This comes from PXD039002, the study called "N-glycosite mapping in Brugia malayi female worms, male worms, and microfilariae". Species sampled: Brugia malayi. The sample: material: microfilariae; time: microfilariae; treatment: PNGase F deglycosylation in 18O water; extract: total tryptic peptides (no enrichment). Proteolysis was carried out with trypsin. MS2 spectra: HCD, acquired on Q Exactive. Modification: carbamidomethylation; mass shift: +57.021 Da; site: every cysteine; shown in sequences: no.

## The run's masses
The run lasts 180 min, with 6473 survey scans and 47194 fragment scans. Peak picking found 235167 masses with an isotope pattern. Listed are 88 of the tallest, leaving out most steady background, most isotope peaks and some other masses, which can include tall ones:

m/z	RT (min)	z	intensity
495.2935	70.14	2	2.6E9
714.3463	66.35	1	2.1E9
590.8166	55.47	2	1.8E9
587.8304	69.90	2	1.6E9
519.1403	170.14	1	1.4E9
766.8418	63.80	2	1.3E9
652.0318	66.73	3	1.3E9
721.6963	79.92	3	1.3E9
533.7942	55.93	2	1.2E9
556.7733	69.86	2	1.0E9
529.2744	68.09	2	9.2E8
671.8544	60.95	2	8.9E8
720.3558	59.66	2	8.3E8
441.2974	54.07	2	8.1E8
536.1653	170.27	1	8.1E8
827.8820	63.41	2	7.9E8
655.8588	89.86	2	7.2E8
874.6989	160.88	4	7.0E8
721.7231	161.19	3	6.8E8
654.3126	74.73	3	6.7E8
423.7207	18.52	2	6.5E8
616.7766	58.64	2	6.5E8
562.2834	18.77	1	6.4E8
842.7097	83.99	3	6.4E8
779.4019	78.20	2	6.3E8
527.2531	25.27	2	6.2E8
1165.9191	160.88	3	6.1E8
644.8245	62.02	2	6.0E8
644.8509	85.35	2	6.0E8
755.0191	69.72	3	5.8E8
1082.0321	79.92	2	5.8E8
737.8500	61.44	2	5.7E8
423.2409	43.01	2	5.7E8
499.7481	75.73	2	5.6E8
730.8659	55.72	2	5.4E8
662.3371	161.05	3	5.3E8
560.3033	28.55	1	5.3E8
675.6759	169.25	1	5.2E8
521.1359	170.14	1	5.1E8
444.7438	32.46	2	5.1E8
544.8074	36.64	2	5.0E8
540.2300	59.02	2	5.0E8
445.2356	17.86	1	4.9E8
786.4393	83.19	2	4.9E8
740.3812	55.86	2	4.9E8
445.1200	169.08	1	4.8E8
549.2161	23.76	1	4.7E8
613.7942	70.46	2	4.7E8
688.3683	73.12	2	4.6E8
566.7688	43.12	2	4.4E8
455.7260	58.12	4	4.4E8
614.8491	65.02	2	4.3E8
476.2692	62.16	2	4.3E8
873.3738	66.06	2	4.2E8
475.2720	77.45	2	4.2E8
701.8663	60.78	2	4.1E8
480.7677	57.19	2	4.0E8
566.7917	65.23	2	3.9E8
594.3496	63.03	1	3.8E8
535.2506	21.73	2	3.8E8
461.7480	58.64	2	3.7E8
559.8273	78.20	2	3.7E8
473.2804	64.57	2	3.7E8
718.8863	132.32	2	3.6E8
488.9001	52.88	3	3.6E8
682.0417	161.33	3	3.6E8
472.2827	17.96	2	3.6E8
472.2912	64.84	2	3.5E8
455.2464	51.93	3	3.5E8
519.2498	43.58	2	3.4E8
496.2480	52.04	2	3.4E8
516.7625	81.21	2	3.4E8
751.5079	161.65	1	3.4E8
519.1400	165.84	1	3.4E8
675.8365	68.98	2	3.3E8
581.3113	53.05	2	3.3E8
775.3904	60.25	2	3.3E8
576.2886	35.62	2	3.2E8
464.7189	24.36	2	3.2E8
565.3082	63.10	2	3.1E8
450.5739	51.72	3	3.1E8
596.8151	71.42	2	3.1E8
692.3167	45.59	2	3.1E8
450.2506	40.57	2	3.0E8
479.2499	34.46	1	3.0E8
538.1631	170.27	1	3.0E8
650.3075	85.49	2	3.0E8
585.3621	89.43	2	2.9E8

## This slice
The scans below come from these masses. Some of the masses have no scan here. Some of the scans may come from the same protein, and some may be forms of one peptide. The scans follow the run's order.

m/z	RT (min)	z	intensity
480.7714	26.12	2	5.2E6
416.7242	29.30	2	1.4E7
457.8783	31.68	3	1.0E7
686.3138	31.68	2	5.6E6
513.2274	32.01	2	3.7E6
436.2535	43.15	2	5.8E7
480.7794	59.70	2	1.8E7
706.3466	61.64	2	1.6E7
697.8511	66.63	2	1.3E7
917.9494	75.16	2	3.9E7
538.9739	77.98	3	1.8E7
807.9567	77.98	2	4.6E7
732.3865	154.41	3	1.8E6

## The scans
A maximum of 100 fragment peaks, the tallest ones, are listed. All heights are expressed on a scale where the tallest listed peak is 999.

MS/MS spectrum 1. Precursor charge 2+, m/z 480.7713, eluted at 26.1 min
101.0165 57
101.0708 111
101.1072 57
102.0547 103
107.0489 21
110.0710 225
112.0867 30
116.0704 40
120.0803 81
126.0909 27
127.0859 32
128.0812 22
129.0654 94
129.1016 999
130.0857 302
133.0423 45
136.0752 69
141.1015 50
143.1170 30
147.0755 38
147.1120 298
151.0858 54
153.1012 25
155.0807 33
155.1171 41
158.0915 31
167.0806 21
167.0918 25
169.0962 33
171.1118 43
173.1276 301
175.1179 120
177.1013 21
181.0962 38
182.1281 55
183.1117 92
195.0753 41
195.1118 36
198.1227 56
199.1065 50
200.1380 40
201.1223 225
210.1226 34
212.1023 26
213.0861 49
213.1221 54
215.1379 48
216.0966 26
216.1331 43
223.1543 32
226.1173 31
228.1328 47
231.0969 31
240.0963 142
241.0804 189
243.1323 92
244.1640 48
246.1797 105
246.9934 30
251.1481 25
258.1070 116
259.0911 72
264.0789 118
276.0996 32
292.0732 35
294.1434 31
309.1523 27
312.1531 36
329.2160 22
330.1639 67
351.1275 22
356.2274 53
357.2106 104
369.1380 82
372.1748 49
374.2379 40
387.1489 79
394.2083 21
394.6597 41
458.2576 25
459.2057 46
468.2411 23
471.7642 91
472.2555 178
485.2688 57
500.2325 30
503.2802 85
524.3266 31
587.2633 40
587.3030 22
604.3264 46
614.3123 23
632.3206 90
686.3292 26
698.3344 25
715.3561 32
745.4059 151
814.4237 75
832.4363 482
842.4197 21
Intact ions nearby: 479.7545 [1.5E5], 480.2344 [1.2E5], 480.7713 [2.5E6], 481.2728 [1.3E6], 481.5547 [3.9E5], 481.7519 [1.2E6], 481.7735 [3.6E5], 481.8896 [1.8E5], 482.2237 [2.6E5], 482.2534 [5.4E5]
Peak annotations: 147.11 -> y1 | 246.18 -> y2 | 374.24 -> y3 | 503.28 -> y4 | 632.32 -> y5 | 745.41 -> y6 | 832.44 -> y7 | 216.13 -> b2 | 329.22 -> b3 | 458.26 -> b4 | 587.30 -> b5 | 715.36 -> b6 | 814.42 -> b7 | 129.10 -> y1-18 | 130.09 -> y1-17 | 356.23 -> y3-18 | 357.21 -> y3-17 | 485.27 -> y4-18 | 614.31 -> y5-18 | 198.12 -> b2-18 | 199.11 -> b2-17 | 698.33 -> b6-17 | 101.11 -> a1 | 471.76 -> prec-18^2 | 472.26 -> prec-17^2 | 312.15 -> int SLE-18 | 330.16 -> int SLE | 369.14 -> int EEQ-18 | 372.17 -> int LEE | 387.15 -> int EEQ | 459.21 -> int SLEE | 500.23 -> int LEEQ | 101.07 -> imm. Q | 102.05 -> imm. E
Ranking:
  KSLEEQVK (high, 99%)
Protein: Paramyosin (Q01202)

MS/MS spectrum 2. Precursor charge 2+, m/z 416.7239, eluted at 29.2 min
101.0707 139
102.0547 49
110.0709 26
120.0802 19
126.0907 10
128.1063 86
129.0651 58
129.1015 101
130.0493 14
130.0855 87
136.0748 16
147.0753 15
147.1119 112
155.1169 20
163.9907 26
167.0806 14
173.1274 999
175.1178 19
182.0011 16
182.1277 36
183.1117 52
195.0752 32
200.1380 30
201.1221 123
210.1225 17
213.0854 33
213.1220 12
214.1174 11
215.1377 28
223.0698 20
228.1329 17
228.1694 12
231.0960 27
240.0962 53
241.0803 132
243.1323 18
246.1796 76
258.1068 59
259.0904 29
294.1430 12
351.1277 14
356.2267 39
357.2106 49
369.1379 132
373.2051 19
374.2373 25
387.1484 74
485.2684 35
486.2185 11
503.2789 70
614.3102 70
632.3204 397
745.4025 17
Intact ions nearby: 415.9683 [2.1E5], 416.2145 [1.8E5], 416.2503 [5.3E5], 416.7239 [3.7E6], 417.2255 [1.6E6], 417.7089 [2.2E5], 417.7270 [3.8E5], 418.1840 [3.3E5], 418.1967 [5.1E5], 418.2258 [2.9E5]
Relative to scan 1, this peptide measures about 128.09 Da lighter. The peaks in common include that scan's y1, y2, y3, y4, y5 and y6. Shifted by that mass: scan 1's b3 to 201.12 (b2 here).
Peak annotations: 147.11 -> y1 | 246.18 -> y2 | 374.24 -> y3 | 503.28 -> y4 | 632.32 -> y5 | 745.40 -> y6 | 373.21 -> y6^2 | 201.12 -> b2 | 129.10 -> y1-18 | 130.09 -> y1-17 | 228.17 -> y2-18 | 356.23 -> y3-18 | 357.21 -> y3-17 | 485.27 -> y4-18 | 614.31 -> y5-18 | 183.11 -> b2-18 | 173.13 -> a2 | 200.14 -> int QV-28 | 215.14 -> int LE-28 | 228.13 -> int QV | 231.10 -> int EE-28 | 240.10 -> int EQ-18 | 241.08 -> int EE-18 | 243.13 -> int LE | 258.11 -> int EQ | 259.09 -> int EE | 369.14 -> int EEQ-18 | 387.15 -> int EEQ | 486.22 -> int EEQV | 101.07 -> imm. Q | 102.05 -> imm. E
Ranking:
  SLEEQVK (high, 99%)
Protein: Paramyosin (Q01202)

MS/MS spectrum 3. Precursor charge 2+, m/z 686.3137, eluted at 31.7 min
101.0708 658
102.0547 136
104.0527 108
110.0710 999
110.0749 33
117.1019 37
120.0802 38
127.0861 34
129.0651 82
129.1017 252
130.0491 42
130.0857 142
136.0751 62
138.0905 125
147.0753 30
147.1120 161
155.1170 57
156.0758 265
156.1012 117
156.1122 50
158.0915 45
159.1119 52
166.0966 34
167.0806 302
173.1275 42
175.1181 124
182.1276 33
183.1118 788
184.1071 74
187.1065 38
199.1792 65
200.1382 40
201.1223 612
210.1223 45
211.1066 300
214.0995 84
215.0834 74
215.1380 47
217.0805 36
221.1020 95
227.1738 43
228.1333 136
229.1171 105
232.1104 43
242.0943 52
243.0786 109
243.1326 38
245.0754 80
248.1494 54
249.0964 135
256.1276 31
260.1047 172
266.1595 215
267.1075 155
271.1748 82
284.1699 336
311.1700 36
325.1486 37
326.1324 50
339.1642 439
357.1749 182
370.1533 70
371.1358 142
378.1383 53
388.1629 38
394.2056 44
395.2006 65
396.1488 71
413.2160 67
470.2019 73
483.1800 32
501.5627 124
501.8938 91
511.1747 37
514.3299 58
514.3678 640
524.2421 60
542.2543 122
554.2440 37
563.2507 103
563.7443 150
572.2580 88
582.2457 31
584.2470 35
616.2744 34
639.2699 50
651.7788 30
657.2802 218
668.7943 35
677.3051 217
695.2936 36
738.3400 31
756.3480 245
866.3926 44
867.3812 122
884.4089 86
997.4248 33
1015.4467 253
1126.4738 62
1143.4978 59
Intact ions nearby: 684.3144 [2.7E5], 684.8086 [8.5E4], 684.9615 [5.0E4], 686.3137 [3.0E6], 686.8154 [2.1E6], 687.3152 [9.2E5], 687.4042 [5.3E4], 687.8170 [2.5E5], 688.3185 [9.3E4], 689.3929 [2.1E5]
Peak annotations: 147.11 -> y1 | 284.17 -> y2 | 413.22 -> y3 | 542.25 -> y4 | 657.28 -> y5 | 756.35 -> y6 | 884.41 -> y7 | 1015.45 -> y8 | 1143.50 -> y9 | 572.26 -> y9^2 | 229.12 -> b2 | 357.17 -> b3 | 616.27 -> b5 | 129.10 -> y1-18 | 130.09 -> y1-17 | 266.16 -> y2-18 | 395.20 -> y3-18 | 524.24 -> y4-18 | 639.27 -> y5-18 | 738.34 -> y6-18 | 866.39 -> y7-18 | 867.38 -> y7-17 | 1126.47 -> y9-17 | 563.25 -> y9-18^2 | 563.74 -> y9-17^2 | 211.11 -> b2-18 | 339.16 -> b3-18 | 470.20 -> b4-18 | 102.05 -> a1 | 201.12 -> a2 | 677.31 -> prec-18^2 | 200.14 -> int VQ-28 | 217.08 -> int DE-28 | 228.13 -> int VQ | 232.11 -> int QM-28 | 245.08 -> int DE | 249.10 -> int EH-18 | 260.10 -> int QM | 267.11 -> int EH | 378.14 -> int EEH-18 | 388.16 -> int QMQ | 396.15 -> int EEH | 511.17 -> int DEEH | 101.07 -> imm. Q | 104.05 -> imm. M | 110.07 -> imm. H
Ranking:
  EVQMQVDEEHK (high, 99%)
Protein: Paramyosin (Q01202)

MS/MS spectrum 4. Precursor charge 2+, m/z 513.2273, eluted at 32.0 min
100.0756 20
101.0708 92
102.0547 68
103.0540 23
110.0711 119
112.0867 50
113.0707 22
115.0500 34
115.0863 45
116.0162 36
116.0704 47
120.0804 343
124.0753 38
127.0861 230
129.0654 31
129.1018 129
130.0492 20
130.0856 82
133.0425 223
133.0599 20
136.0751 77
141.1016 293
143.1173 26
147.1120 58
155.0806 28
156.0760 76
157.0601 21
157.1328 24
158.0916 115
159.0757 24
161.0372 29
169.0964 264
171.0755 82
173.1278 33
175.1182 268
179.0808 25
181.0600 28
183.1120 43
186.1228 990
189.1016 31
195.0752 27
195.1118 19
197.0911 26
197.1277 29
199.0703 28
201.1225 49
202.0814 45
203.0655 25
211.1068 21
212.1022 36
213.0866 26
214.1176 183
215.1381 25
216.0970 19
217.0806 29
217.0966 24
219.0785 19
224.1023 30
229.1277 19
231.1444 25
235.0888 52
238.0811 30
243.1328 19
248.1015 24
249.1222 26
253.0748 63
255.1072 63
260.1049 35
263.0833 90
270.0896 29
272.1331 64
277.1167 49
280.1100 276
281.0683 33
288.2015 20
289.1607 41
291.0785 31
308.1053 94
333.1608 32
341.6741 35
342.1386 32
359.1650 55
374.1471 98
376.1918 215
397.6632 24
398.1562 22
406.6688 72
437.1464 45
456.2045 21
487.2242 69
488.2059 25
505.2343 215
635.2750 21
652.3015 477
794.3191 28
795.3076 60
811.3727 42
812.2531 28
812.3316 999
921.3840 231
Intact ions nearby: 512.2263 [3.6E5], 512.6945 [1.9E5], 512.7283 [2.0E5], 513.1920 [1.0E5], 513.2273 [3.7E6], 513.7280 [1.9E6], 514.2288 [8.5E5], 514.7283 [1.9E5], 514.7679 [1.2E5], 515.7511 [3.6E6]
Peak annotations: 175.12 -> y1 | 289.16 -> y2 | 376.19 -> y3 | 505.23 -> y4 | 652.30 -> y5 | 812.33 -> y6 | 406.67 -> y6^2 | 456.20 -> y7^2 | 214.12 -> b2 | 374.15 -> b3 | 158.09 -> y1-17 | 272.13 -> y2-17 | 359.17 -> y3-17 | 487.22 -> y4-18 | 488.21 -> y4-17 | 635.28 -> y5-17 | 794.32 -> y6-18 | 795.31 -> y6-17 | 397.66 -> y6-18^2 | 398.16 -> y6-17^2 | 197.09 -> b2-17 | 186.12 -> a2 | 199.07 -> int ES-18 | 202.08 -> int SN | 217.08 -> int ES | 249.12 -> int FE-28 | 260.10 -> int VC | 277.12 -> int FE | 280.11 -> int CF-28 | 308.11 -> int CF | 437.15 -> int CFE | 102.05 -> imm. E | 112.09 -> imm. R-17 | 120.08 -> imm. F | 133.04 -> imm. C(cam)
Ranking:
  NVCFESNR (high, 99%)
Protein: Ubiquitin carboxyl-terminal hydrolase 7 (Bm4659, A0A1P6C2T1)

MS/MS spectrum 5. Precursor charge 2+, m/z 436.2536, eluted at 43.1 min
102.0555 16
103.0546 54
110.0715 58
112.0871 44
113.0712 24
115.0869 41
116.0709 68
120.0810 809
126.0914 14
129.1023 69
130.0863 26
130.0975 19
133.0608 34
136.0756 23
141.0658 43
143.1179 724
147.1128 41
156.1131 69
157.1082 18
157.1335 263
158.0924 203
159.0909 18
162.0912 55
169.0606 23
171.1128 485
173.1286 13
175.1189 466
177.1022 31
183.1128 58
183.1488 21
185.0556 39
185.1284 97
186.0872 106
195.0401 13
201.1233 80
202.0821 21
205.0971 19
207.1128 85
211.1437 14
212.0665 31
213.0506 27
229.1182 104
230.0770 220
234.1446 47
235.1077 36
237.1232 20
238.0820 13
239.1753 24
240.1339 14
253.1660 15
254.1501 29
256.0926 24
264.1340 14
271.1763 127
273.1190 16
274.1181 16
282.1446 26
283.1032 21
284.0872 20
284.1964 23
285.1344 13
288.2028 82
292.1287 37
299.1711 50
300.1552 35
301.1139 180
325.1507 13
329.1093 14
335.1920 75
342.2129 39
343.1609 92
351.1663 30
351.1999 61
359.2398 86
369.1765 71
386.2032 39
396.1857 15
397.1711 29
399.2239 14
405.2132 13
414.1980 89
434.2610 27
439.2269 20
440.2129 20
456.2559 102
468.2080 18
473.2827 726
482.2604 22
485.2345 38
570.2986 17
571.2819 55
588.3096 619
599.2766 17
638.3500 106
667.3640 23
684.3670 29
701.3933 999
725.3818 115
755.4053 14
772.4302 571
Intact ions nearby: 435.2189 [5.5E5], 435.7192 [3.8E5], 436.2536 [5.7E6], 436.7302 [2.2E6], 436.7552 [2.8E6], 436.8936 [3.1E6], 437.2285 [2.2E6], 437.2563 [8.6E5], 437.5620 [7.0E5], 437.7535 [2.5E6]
Peak annotations: 175.12 -> y1 | 288.20 -> y2 | 359.24 -> y3 | 473.28 -> y4 | 588.31 -> y5 | 701.39 -> y6 | 351.20 -> y6^2 | 772.43 -> y7 | 171.11 -> b2 | 284.20 -> b3 | 399.22 -> b4 | 157.11 -> y1-18 | 158.09 -> y1-17 | 271.18 -> y2-17 | 342.21 -> y3-17 | 456.26 -> y4-17 | 570.30 -> y5-18 | 571.28 -> y5-17 | 684.37 -> y6-17 | 755.41 -> y7-17 | 143.12 -> a2 | 157.13 -> int AL-28 | 185.13 -> int AL | 186.09 -> int NA | 201.12 -> int LD-28 | 202.08 -> int DN-28 | 229.12 -> int LD | 230.08 -> int DN | 299.17 -> int NAI | 300.16 -> int ALD | 301.11 -> int DNA | 343.16 -> int LDN | 414.20 -> int ALDN | 112.09 -> imm. R-17
Ranking:
  VALDNAIR (high, 99%)
Protein: Paramyosin (Q01202)

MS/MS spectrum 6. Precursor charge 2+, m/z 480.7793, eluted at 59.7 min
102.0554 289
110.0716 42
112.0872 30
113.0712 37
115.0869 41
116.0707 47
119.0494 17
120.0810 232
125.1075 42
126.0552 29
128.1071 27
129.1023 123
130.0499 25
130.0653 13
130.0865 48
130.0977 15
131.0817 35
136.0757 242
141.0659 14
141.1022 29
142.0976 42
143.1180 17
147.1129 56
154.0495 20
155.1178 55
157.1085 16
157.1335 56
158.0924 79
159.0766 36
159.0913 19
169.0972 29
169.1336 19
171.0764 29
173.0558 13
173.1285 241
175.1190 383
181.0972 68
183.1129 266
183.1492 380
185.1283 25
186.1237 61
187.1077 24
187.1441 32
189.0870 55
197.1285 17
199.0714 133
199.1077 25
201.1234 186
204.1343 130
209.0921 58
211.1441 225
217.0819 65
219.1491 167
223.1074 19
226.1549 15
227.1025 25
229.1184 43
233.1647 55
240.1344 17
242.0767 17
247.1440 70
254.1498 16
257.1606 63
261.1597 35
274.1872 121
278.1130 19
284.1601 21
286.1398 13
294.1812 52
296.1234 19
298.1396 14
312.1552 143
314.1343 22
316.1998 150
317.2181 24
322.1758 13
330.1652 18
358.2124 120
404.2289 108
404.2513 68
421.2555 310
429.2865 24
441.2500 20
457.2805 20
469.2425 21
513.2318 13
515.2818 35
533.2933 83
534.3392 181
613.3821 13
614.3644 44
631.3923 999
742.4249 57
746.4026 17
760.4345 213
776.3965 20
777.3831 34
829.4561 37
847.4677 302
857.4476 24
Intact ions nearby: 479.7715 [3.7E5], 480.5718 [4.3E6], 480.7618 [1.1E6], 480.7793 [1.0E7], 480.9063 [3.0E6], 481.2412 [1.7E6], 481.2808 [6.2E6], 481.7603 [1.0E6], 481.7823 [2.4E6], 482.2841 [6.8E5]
Peak annotations: 175.12 -> y1 | 274.19 -> y2 | 421.26 -> y3 | 534.34 -> y4 | 631.39 -> y5 | 316.20 -> y5^2 | 760.43 -> y6 | 847.47 -> y7 | 201.12 -> b2 | 330.17 -> b3 | 157.11 -> y1-18 | 158.09 -> y1-17 | 257.16 -> y2-17 | 404.23 -> y3-17 | 614.36 -> y5-17 | 742.42 -> y6-18 | 829.46 -> y7-18 | 183.11 -> b2-18 | 312.16 -> b3-18 | 173.13 -> a2 | 183.15 -> int PI-28 | 189.09 -> int SE-28 | 199.07 -> int SE-18 | 199.11 -> int EP-28 | 209.09 -> int EP-18 | 211.14 -> int PI | 217.08 -> int SE | 219.15 -> int FV-28 | 227.10 -> int EP | 233.16 -> int IF-28 | 247.14 -> int FV | 261.16 -> int IF | 296.12 -> int SEP-18 | 314.13 -> int SEP | 358.21 -> int PIF | 457.28 -> int PIFV | 102.06 -> imm. E | 112.09 -> imm. R-17 | 120.08 -> imm. F
Ranking:
  LSEPIFVR (high, 99%)
Protein: Ubiquitin carboxyl-terminal hydrolase 7 (Bm4659, A0A1P6C2T1)

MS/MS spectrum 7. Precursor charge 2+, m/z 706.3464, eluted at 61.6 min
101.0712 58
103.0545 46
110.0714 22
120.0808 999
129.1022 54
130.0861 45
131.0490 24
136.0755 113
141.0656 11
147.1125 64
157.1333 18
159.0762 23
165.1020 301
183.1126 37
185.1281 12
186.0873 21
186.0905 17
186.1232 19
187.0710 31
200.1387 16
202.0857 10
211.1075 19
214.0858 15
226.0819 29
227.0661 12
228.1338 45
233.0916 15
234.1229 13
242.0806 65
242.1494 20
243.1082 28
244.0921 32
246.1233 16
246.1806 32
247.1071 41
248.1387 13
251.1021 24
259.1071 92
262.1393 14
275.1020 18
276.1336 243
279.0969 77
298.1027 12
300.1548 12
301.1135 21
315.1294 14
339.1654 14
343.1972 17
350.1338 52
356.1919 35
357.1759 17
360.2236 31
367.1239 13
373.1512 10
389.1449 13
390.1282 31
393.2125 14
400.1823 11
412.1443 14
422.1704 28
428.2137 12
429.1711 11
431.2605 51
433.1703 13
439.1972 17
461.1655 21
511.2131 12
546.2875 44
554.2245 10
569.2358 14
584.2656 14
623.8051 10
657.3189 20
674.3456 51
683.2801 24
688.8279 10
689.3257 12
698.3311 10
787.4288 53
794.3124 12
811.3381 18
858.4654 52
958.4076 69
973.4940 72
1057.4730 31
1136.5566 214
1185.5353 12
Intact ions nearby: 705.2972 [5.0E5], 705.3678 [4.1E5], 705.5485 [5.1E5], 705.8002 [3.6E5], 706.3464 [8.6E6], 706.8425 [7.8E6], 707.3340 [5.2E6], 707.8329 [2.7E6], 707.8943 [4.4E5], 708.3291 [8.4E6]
Peak annotations: 147.11 -> y1 | 246.18 -> y2 | 360.22 -> y3 | 431.26 -> y4 | 546.29 -> y5 | 674.35 -> y6 | 787.43 -> y7 | 858.47 -> y8 | 973.49 -> y9 | 1136.56 -> y10 | 276.13 -> b2 | 439.20 -> b3 | 554.22 -> b4 | 129.10 -> y1-18 | 130.09 -> y1-17 | 343.20 -> y3-17 | 657.32 -> y6-17 | 623.81 -> y11-18^2 | 259.11 -> b2-17 | 422.17 -> b3-17 | 248.14 -> a2 | 157.13 -> int AL-28 | 159.08 -> int DA-28 | 185.13 -> int AL | 186.09 -> int AN | 187.07 -> int DA | 242.15 -> int LQ | 244.09 -> int QD | 251.10 -> int YD-28 | 279.10 -> int YD | 300.15 -> int DAL | 301.11 -> int DAN | 315.13 -> int QDA | 350.13 -> int YDA | 357.18 -> int LQD | 400.18 -> int DANV | 428.21 -> int DALQ | 429.17 -> int QDAN | 101.07 -> imm. Q | 120.08 -> imm. F | 136.08 -> imm. Y
Ranking:
  FQYDALQDANVK (high, 99%)
Protein: Ubiquitin carboxyl-terminal hydrolase 7 (Bm4659, A0A1P6C2T1)

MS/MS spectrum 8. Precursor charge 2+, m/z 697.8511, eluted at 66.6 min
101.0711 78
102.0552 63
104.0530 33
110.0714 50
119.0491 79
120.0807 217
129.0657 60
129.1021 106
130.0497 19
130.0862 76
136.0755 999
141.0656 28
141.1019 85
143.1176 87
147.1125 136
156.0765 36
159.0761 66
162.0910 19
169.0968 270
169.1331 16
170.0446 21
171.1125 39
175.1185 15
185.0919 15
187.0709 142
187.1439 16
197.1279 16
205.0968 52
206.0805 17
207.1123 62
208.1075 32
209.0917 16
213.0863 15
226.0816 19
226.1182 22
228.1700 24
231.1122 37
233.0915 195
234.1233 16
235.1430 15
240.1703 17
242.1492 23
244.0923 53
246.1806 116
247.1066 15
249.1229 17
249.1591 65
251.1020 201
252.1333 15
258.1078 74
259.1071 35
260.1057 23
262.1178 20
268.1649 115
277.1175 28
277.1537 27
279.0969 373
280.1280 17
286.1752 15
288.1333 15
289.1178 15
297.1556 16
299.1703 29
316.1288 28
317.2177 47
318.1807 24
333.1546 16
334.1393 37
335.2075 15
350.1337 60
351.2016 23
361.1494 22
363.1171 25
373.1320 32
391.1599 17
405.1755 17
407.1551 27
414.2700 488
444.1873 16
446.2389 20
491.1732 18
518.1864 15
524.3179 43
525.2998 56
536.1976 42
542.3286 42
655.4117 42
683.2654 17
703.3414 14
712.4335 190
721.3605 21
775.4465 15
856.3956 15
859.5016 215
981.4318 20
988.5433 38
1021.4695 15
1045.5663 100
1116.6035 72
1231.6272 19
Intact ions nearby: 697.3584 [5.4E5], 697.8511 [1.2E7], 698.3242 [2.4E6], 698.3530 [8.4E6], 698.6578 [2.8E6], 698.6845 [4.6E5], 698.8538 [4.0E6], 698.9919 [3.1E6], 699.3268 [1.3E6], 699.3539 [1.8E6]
Peak annotations: 147.11 -> y1 | 246.18 -> y2 | 317.22 -> y3 | 414.27 -> y4 | 542.33 -> y5 | 655.41 -> y6 | 712.43 -> y7 | 859.50 -> y8 | 988.54 -> y9 | 1045.57 -> y10 | 1116.60 -> y11 | 1231.63 -> y12 | 279.10 -> b2 | 350.13 -> b3 | 407.16 -> b4 | 536.20 -> b5 | 683.27 -> b6 | 981.43 -> b9 | 129.10 -> y1-18 | 130.09 -> y1-17 | 228.17 -> y2-18 | 525.30 -> y5-17 | 518.19 -> b5-18 | 251.10 -> a2 | 129.07 -> int AG | 141.10 -> int PA-28 | 143.12 -> int GL-28 | 159.08 -> int DA-28 | 169.10 -> int PA | 171.11 -> int GL | 187.07 -> int DA | 205.10 -> int FG | 226.12 -> int QP | 242.15 -> int LQ | 244.09 -> int DAG | 249.12 -> int EF-28 | 258.11 -> int AGE | 259.11 -> int EF-18 | 268.16 -> int PAV | 277.12 -> int EF | 297.16 -> int QPA | 299.17 -> int GLQ | 316.13 -> int GEF-18 | 318.18 -> int FGL | 334.14 -> int GEF | 373.13 -> int DAGE | 391.16 -> int GEFG | 405.18 -> int AGEF | 446.24 -> int FGLQ | 101.07 -> imm. Q | 102.06 -> imm. E | 120.08 -> imm. F | 136.08 -> imm. Y
Ranking:
  YDAGEFGLQPAVK (high, 99%)
Protein: Ubiquitin carboxyl-terminal hydrolase 7 (Bm4659, A0A1P6C2T1)

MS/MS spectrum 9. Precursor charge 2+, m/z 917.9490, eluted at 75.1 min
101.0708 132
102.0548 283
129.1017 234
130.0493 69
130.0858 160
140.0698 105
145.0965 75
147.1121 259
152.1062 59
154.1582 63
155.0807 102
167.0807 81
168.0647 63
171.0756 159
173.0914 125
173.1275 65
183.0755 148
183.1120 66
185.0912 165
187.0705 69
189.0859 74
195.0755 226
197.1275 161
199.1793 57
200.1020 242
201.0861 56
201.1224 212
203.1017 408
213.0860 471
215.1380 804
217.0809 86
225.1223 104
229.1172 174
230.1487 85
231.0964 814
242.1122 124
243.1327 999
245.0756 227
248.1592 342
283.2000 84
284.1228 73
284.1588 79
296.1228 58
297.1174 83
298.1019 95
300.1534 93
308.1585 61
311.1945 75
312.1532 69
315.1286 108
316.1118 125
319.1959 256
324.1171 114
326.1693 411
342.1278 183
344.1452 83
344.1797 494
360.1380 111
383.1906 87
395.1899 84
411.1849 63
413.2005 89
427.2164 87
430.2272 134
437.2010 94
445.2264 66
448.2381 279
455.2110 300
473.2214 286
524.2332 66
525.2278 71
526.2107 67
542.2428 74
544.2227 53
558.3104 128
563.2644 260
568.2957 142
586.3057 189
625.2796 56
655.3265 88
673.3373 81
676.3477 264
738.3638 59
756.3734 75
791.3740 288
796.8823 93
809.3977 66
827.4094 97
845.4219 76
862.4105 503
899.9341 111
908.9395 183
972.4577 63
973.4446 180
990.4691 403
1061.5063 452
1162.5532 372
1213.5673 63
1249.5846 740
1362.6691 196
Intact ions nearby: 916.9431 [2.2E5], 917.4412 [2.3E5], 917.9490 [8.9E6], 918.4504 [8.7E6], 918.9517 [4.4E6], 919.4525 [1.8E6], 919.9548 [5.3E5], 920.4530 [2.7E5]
Peak annotations: 147.11 -> y1 | 248.16 -> y2 | 319.20 -> y3 | 448.24 -> y4 | 563.26 -> y5 | 676.35 -> y6 | 791.37 -> y7 | 862.41 -> y8 | 990.47 -> y9 | 1061.51 -> y10 | 1162.55 -> y11 | 1249.58 -> y12 | 1362.67 -> y13 | 796.88 -> y15^2 | 243.13 -> b2 | 344.18 -> b3 | 473.22 -> b4 | 586.31 -> b5 | 673.34 -> b6 | 845.42 -> b8 | 129.10 -> y1-18 | 130.09 -> y1-17 | 230.15 -> y2-18 | 430.23 -> y4-18 | 972.46 -> y9-18 | 973.44 -> y9-17 | 225.12 -> b2-18 | 326.17 -> b3-18 | 455.21 -> b4-18 | 568.30 -> b5-18 | 655.33 -> b6-18 | 756.37 -> b7-18 | 827.41 -> b8-18 | 215.14 -> a2 | 445.23 -> a4 | 558.31 -> a5 | 908.94 -> prec-18^2 | 145.10 -> int TA-28 | 155.08 -> int TA-18 | 171.08 -> int ST-18 | 173.09 -> int TA | 173.13 -> int LS-28 | 183.08 -> int EA-18 | 183.11 -> int LS-18 | 187.07 -> int AD | 189.09 -> int ST | 200.10 -> int AQ | 201.09 -> int EA | 201.12 -> int LS | 203.10 -> int ET-28 | 213.09 -> int ET-18 | 217.08 -> int DE-28 | 229.12 -> int DL | 231.10 -> int ET | 245.08 -> int DE | 298.10 -> int DEA-18 | 300.15 -> int ADL | 315.13 -> int QAD | 316.11 -> int DEA | 342.13 -> int ETE-18 | 344.15 -> int DLD | 360.14 -> int ETE | 101.07 -> imm. Q | 102.05 -> imm. E
Ranking:
  LETELSTAQADLDEATK (high, 99%)
Protein: Paramyosin (Q01202)

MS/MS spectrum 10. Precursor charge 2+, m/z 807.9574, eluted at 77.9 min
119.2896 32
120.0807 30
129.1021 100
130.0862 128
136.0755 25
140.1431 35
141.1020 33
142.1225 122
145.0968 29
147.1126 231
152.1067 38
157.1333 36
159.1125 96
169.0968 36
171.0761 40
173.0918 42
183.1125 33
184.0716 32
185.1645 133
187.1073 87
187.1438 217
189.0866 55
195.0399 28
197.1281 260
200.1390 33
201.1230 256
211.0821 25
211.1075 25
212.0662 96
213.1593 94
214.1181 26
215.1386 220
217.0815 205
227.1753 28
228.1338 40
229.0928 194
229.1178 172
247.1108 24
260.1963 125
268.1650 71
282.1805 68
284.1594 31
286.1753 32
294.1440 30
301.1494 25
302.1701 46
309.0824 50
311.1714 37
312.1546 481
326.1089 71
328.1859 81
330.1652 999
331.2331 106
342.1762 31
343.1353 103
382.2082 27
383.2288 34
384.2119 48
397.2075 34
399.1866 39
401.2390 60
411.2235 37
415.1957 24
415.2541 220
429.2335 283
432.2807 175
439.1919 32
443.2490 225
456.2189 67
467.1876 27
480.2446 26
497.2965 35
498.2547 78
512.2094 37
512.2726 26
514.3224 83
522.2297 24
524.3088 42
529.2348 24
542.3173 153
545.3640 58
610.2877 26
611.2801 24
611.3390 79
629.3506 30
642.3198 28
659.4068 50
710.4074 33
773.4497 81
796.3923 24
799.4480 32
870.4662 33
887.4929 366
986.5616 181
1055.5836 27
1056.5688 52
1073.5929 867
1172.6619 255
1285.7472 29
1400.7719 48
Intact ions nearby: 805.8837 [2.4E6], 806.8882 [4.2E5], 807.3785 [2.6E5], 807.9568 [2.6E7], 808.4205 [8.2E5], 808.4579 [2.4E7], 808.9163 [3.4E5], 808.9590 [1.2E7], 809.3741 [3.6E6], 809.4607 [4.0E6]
Peak annotations: 147.11 -> y1 | 260.20 -> y2 | 331.23 -> y3 | 432.28 -> y4 | 545.36 -> y5 | 659.41 -> y6 | 773.45 -> y7 | 887.49 -> y8 | 986.56 -> y9 | 1073.59 -> y10 | 1172.66 -> y11 | 1285.75 -> y12 | 1400.77 -> y13 | 215.14 -> b2 | 330.17 -> b3 | 443.25 -> b4 | 542.32 -> b5 | 629.35 -> b6 | 129.10 -> y1-18 | 130.09 -> y1-17 | 415.25 -> y4-17 | 870.47 -> y8-17 | 1055.58 -> y10-18 | 1056.57 -> y10-17 | 197.13 -> b2-18 | 312.15 -> b3-18 | 524.31 -> b5-18 | 611.34 -> b6-18 | 710.41 -> b7-18 | 187.14 -> a2 | 302.17 -> a3 | 514.32 -> a5 | 799.45 -> prec-17^2 | 145.10 -> int TA-28 | 159.11 -> int VS-28 | 169.10 -> int VS-18 | 173.09 -> int TA | 185.16 -> int LV-28 | 187.11 -> int VS | 189.09 -> int TD-28 | 200.14 -> int NL-28 | 201.12 -> int DL-28 | 213.16 -> int LV | 214.12 -> int VN | 217.08 -> int TD | 228.13 -> int NL | 229.09 -> int NN | 229.12 -> int DL | 268.17 -> int VSV-18 | 286.18 -> int VSV | 301.15 -> int SVN | 328.19 -> int DLV | 342.18 -> int NNL | 343.14 -> int NNN | 415.20 -> int SVNN | 429.23 -> int TDLV | 456.22 -> int NNNL
Ranking:
  ITDLVSVNNNLTAIK (high, 99%)
Protein: Paramyosin (Q01202)

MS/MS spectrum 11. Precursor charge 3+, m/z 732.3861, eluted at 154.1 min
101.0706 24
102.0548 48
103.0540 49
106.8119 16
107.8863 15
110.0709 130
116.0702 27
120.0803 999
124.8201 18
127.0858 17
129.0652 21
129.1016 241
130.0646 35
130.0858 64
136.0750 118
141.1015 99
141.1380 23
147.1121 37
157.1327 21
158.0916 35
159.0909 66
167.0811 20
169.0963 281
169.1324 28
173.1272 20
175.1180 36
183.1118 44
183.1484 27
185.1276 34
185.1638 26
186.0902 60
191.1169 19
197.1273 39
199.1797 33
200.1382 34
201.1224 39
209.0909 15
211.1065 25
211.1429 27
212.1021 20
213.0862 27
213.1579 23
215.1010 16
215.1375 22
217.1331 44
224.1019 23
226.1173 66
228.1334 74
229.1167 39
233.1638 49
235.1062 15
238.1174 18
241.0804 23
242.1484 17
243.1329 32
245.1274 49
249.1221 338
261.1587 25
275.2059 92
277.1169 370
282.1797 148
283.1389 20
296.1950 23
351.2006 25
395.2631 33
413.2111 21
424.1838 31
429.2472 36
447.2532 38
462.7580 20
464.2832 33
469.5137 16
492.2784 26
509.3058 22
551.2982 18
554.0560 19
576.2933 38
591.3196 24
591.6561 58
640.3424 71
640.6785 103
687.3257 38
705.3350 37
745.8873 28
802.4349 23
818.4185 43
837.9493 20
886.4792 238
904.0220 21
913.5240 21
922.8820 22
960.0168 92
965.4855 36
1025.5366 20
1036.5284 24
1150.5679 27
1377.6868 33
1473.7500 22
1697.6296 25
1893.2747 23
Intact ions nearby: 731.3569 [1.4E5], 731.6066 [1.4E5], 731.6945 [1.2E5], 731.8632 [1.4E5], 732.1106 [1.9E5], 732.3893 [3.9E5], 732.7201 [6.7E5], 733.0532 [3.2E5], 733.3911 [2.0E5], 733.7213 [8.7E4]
Peak annotations: 147.11 -> y1 | 275.21 -> y2 | 447.25 -> y4 | 576.29 -> y5 | 705.34 -> y6 | 818.42 -> y7 | 965.49 -> y8 | 1036.53 -> y9 | 1150.57 -> y10 | 1377.69 -> y12 | 745.89 -> y13^2 | 802.43 -> y14^2 | 837.95 -> y15^2 | 886.48 -> y16^2 | 591.32 -> y16^3 | 960.02 -> y17^2 | 640.34 -> y17^3 | 277.12 -> b2 | 424.18 -> b3 | 129.10 -> y1-18 | 130.09 -> y1-17 | 429.25 -> y4-18 | 687.33 -> y6-18 | 1473.75 -> b13-17 | 249.12 -> a2 | 141.10 -> int PA-28 | 157.13 -> int AL-28 | 169.10 -> int PA | 185.13 -> int AL | 200.14 -> int LN-28 | 215.14 -> int IE-28 | 217.13 -> int FP-28 | 228.13 -> int LN | 233.16 -> int FI-28 | 243.13 -> int IE | 245.13 -> int FP | 261.16 -> int FI | 282.18 -> int PAL | 395.26 -> int PALL | 413.21 -> int NLNA | 509.31 -> int PALLN | 102.05 -> imm. E | 120.08 -> imm. F | 640.68 -> y17^3 iso1
Ranking:
  FEFPALLNLNAFIEEGDKK (high, 99%)
Protein: Ubiquitin carboxyl-terminal hydrolase 7 (Bm4659, A0A1P6C2T1)

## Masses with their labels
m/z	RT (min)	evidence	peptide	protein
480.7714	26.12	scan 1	KSLEEQVK	Paramyosin (Q01202)
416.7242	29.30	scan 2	SLEEQVK	Paramyosin (Q01202)
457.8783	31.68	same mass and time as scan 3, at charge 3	EVQMQVDEEHK	Paramyosin (Q01202)
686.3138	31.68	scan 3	EVQMQVDEEHK	Paramyosin (Q01202)
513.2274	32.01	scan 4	NVCFESNR	Ubiquitin carboxyl-terminal hydrolase 7 (A0A1P6C2T1)
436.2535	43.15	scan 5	VALDNAIR	Paramyosin (Q01202)
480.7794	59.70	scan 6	LSEPIFVR	Ubiquitin carboxyl-terminal hydrolase 7 (A0A1P6C2T1)
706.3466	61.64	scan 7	FQYDALQDANVK	Ubiquitin carboxyl-terminal hydrolase 7 (A0A1P6C2T1)
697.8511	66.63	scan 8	YDAGEFGLQPAVK	Ubiquitin carboxyl-terminal hydrolase 7 (A0A1P6C2T1)
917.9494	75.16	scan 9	LETELSTAQADLDEATK	Paramyosin (Q01202)
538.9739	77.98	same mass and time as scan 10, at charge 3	ITDLVSVNNNLTAIK	Paramyosin (Q01202)
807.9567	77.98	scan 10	ITDLVSVNNNLTAIK	Paramyosin (Q01202)
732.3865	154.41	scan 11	FEFPALLNLNAFIEEGDKK	Ubiquitin carboxyl-terminal hydrolase 7 (A0A1P6C2T1)

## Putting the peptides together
- Scans 1, 2, 3, 5, 9 and 10: 6 peptides of Paramyosin (Q01202). These scans cover residues 623-630, 646-660, 663-679, 717-724 and 781-791 of its 880 residues.
- Scans 4, 6, 7, 8 and 11: 5 peptides of Ubiquitin carboxyl-terminal hydrolase 7 (Bm4659, A0A1P6C2T1). These scans cover residues 109-116, 364-371, 407-419, 437-448 and 453-471 of its 1172 residues.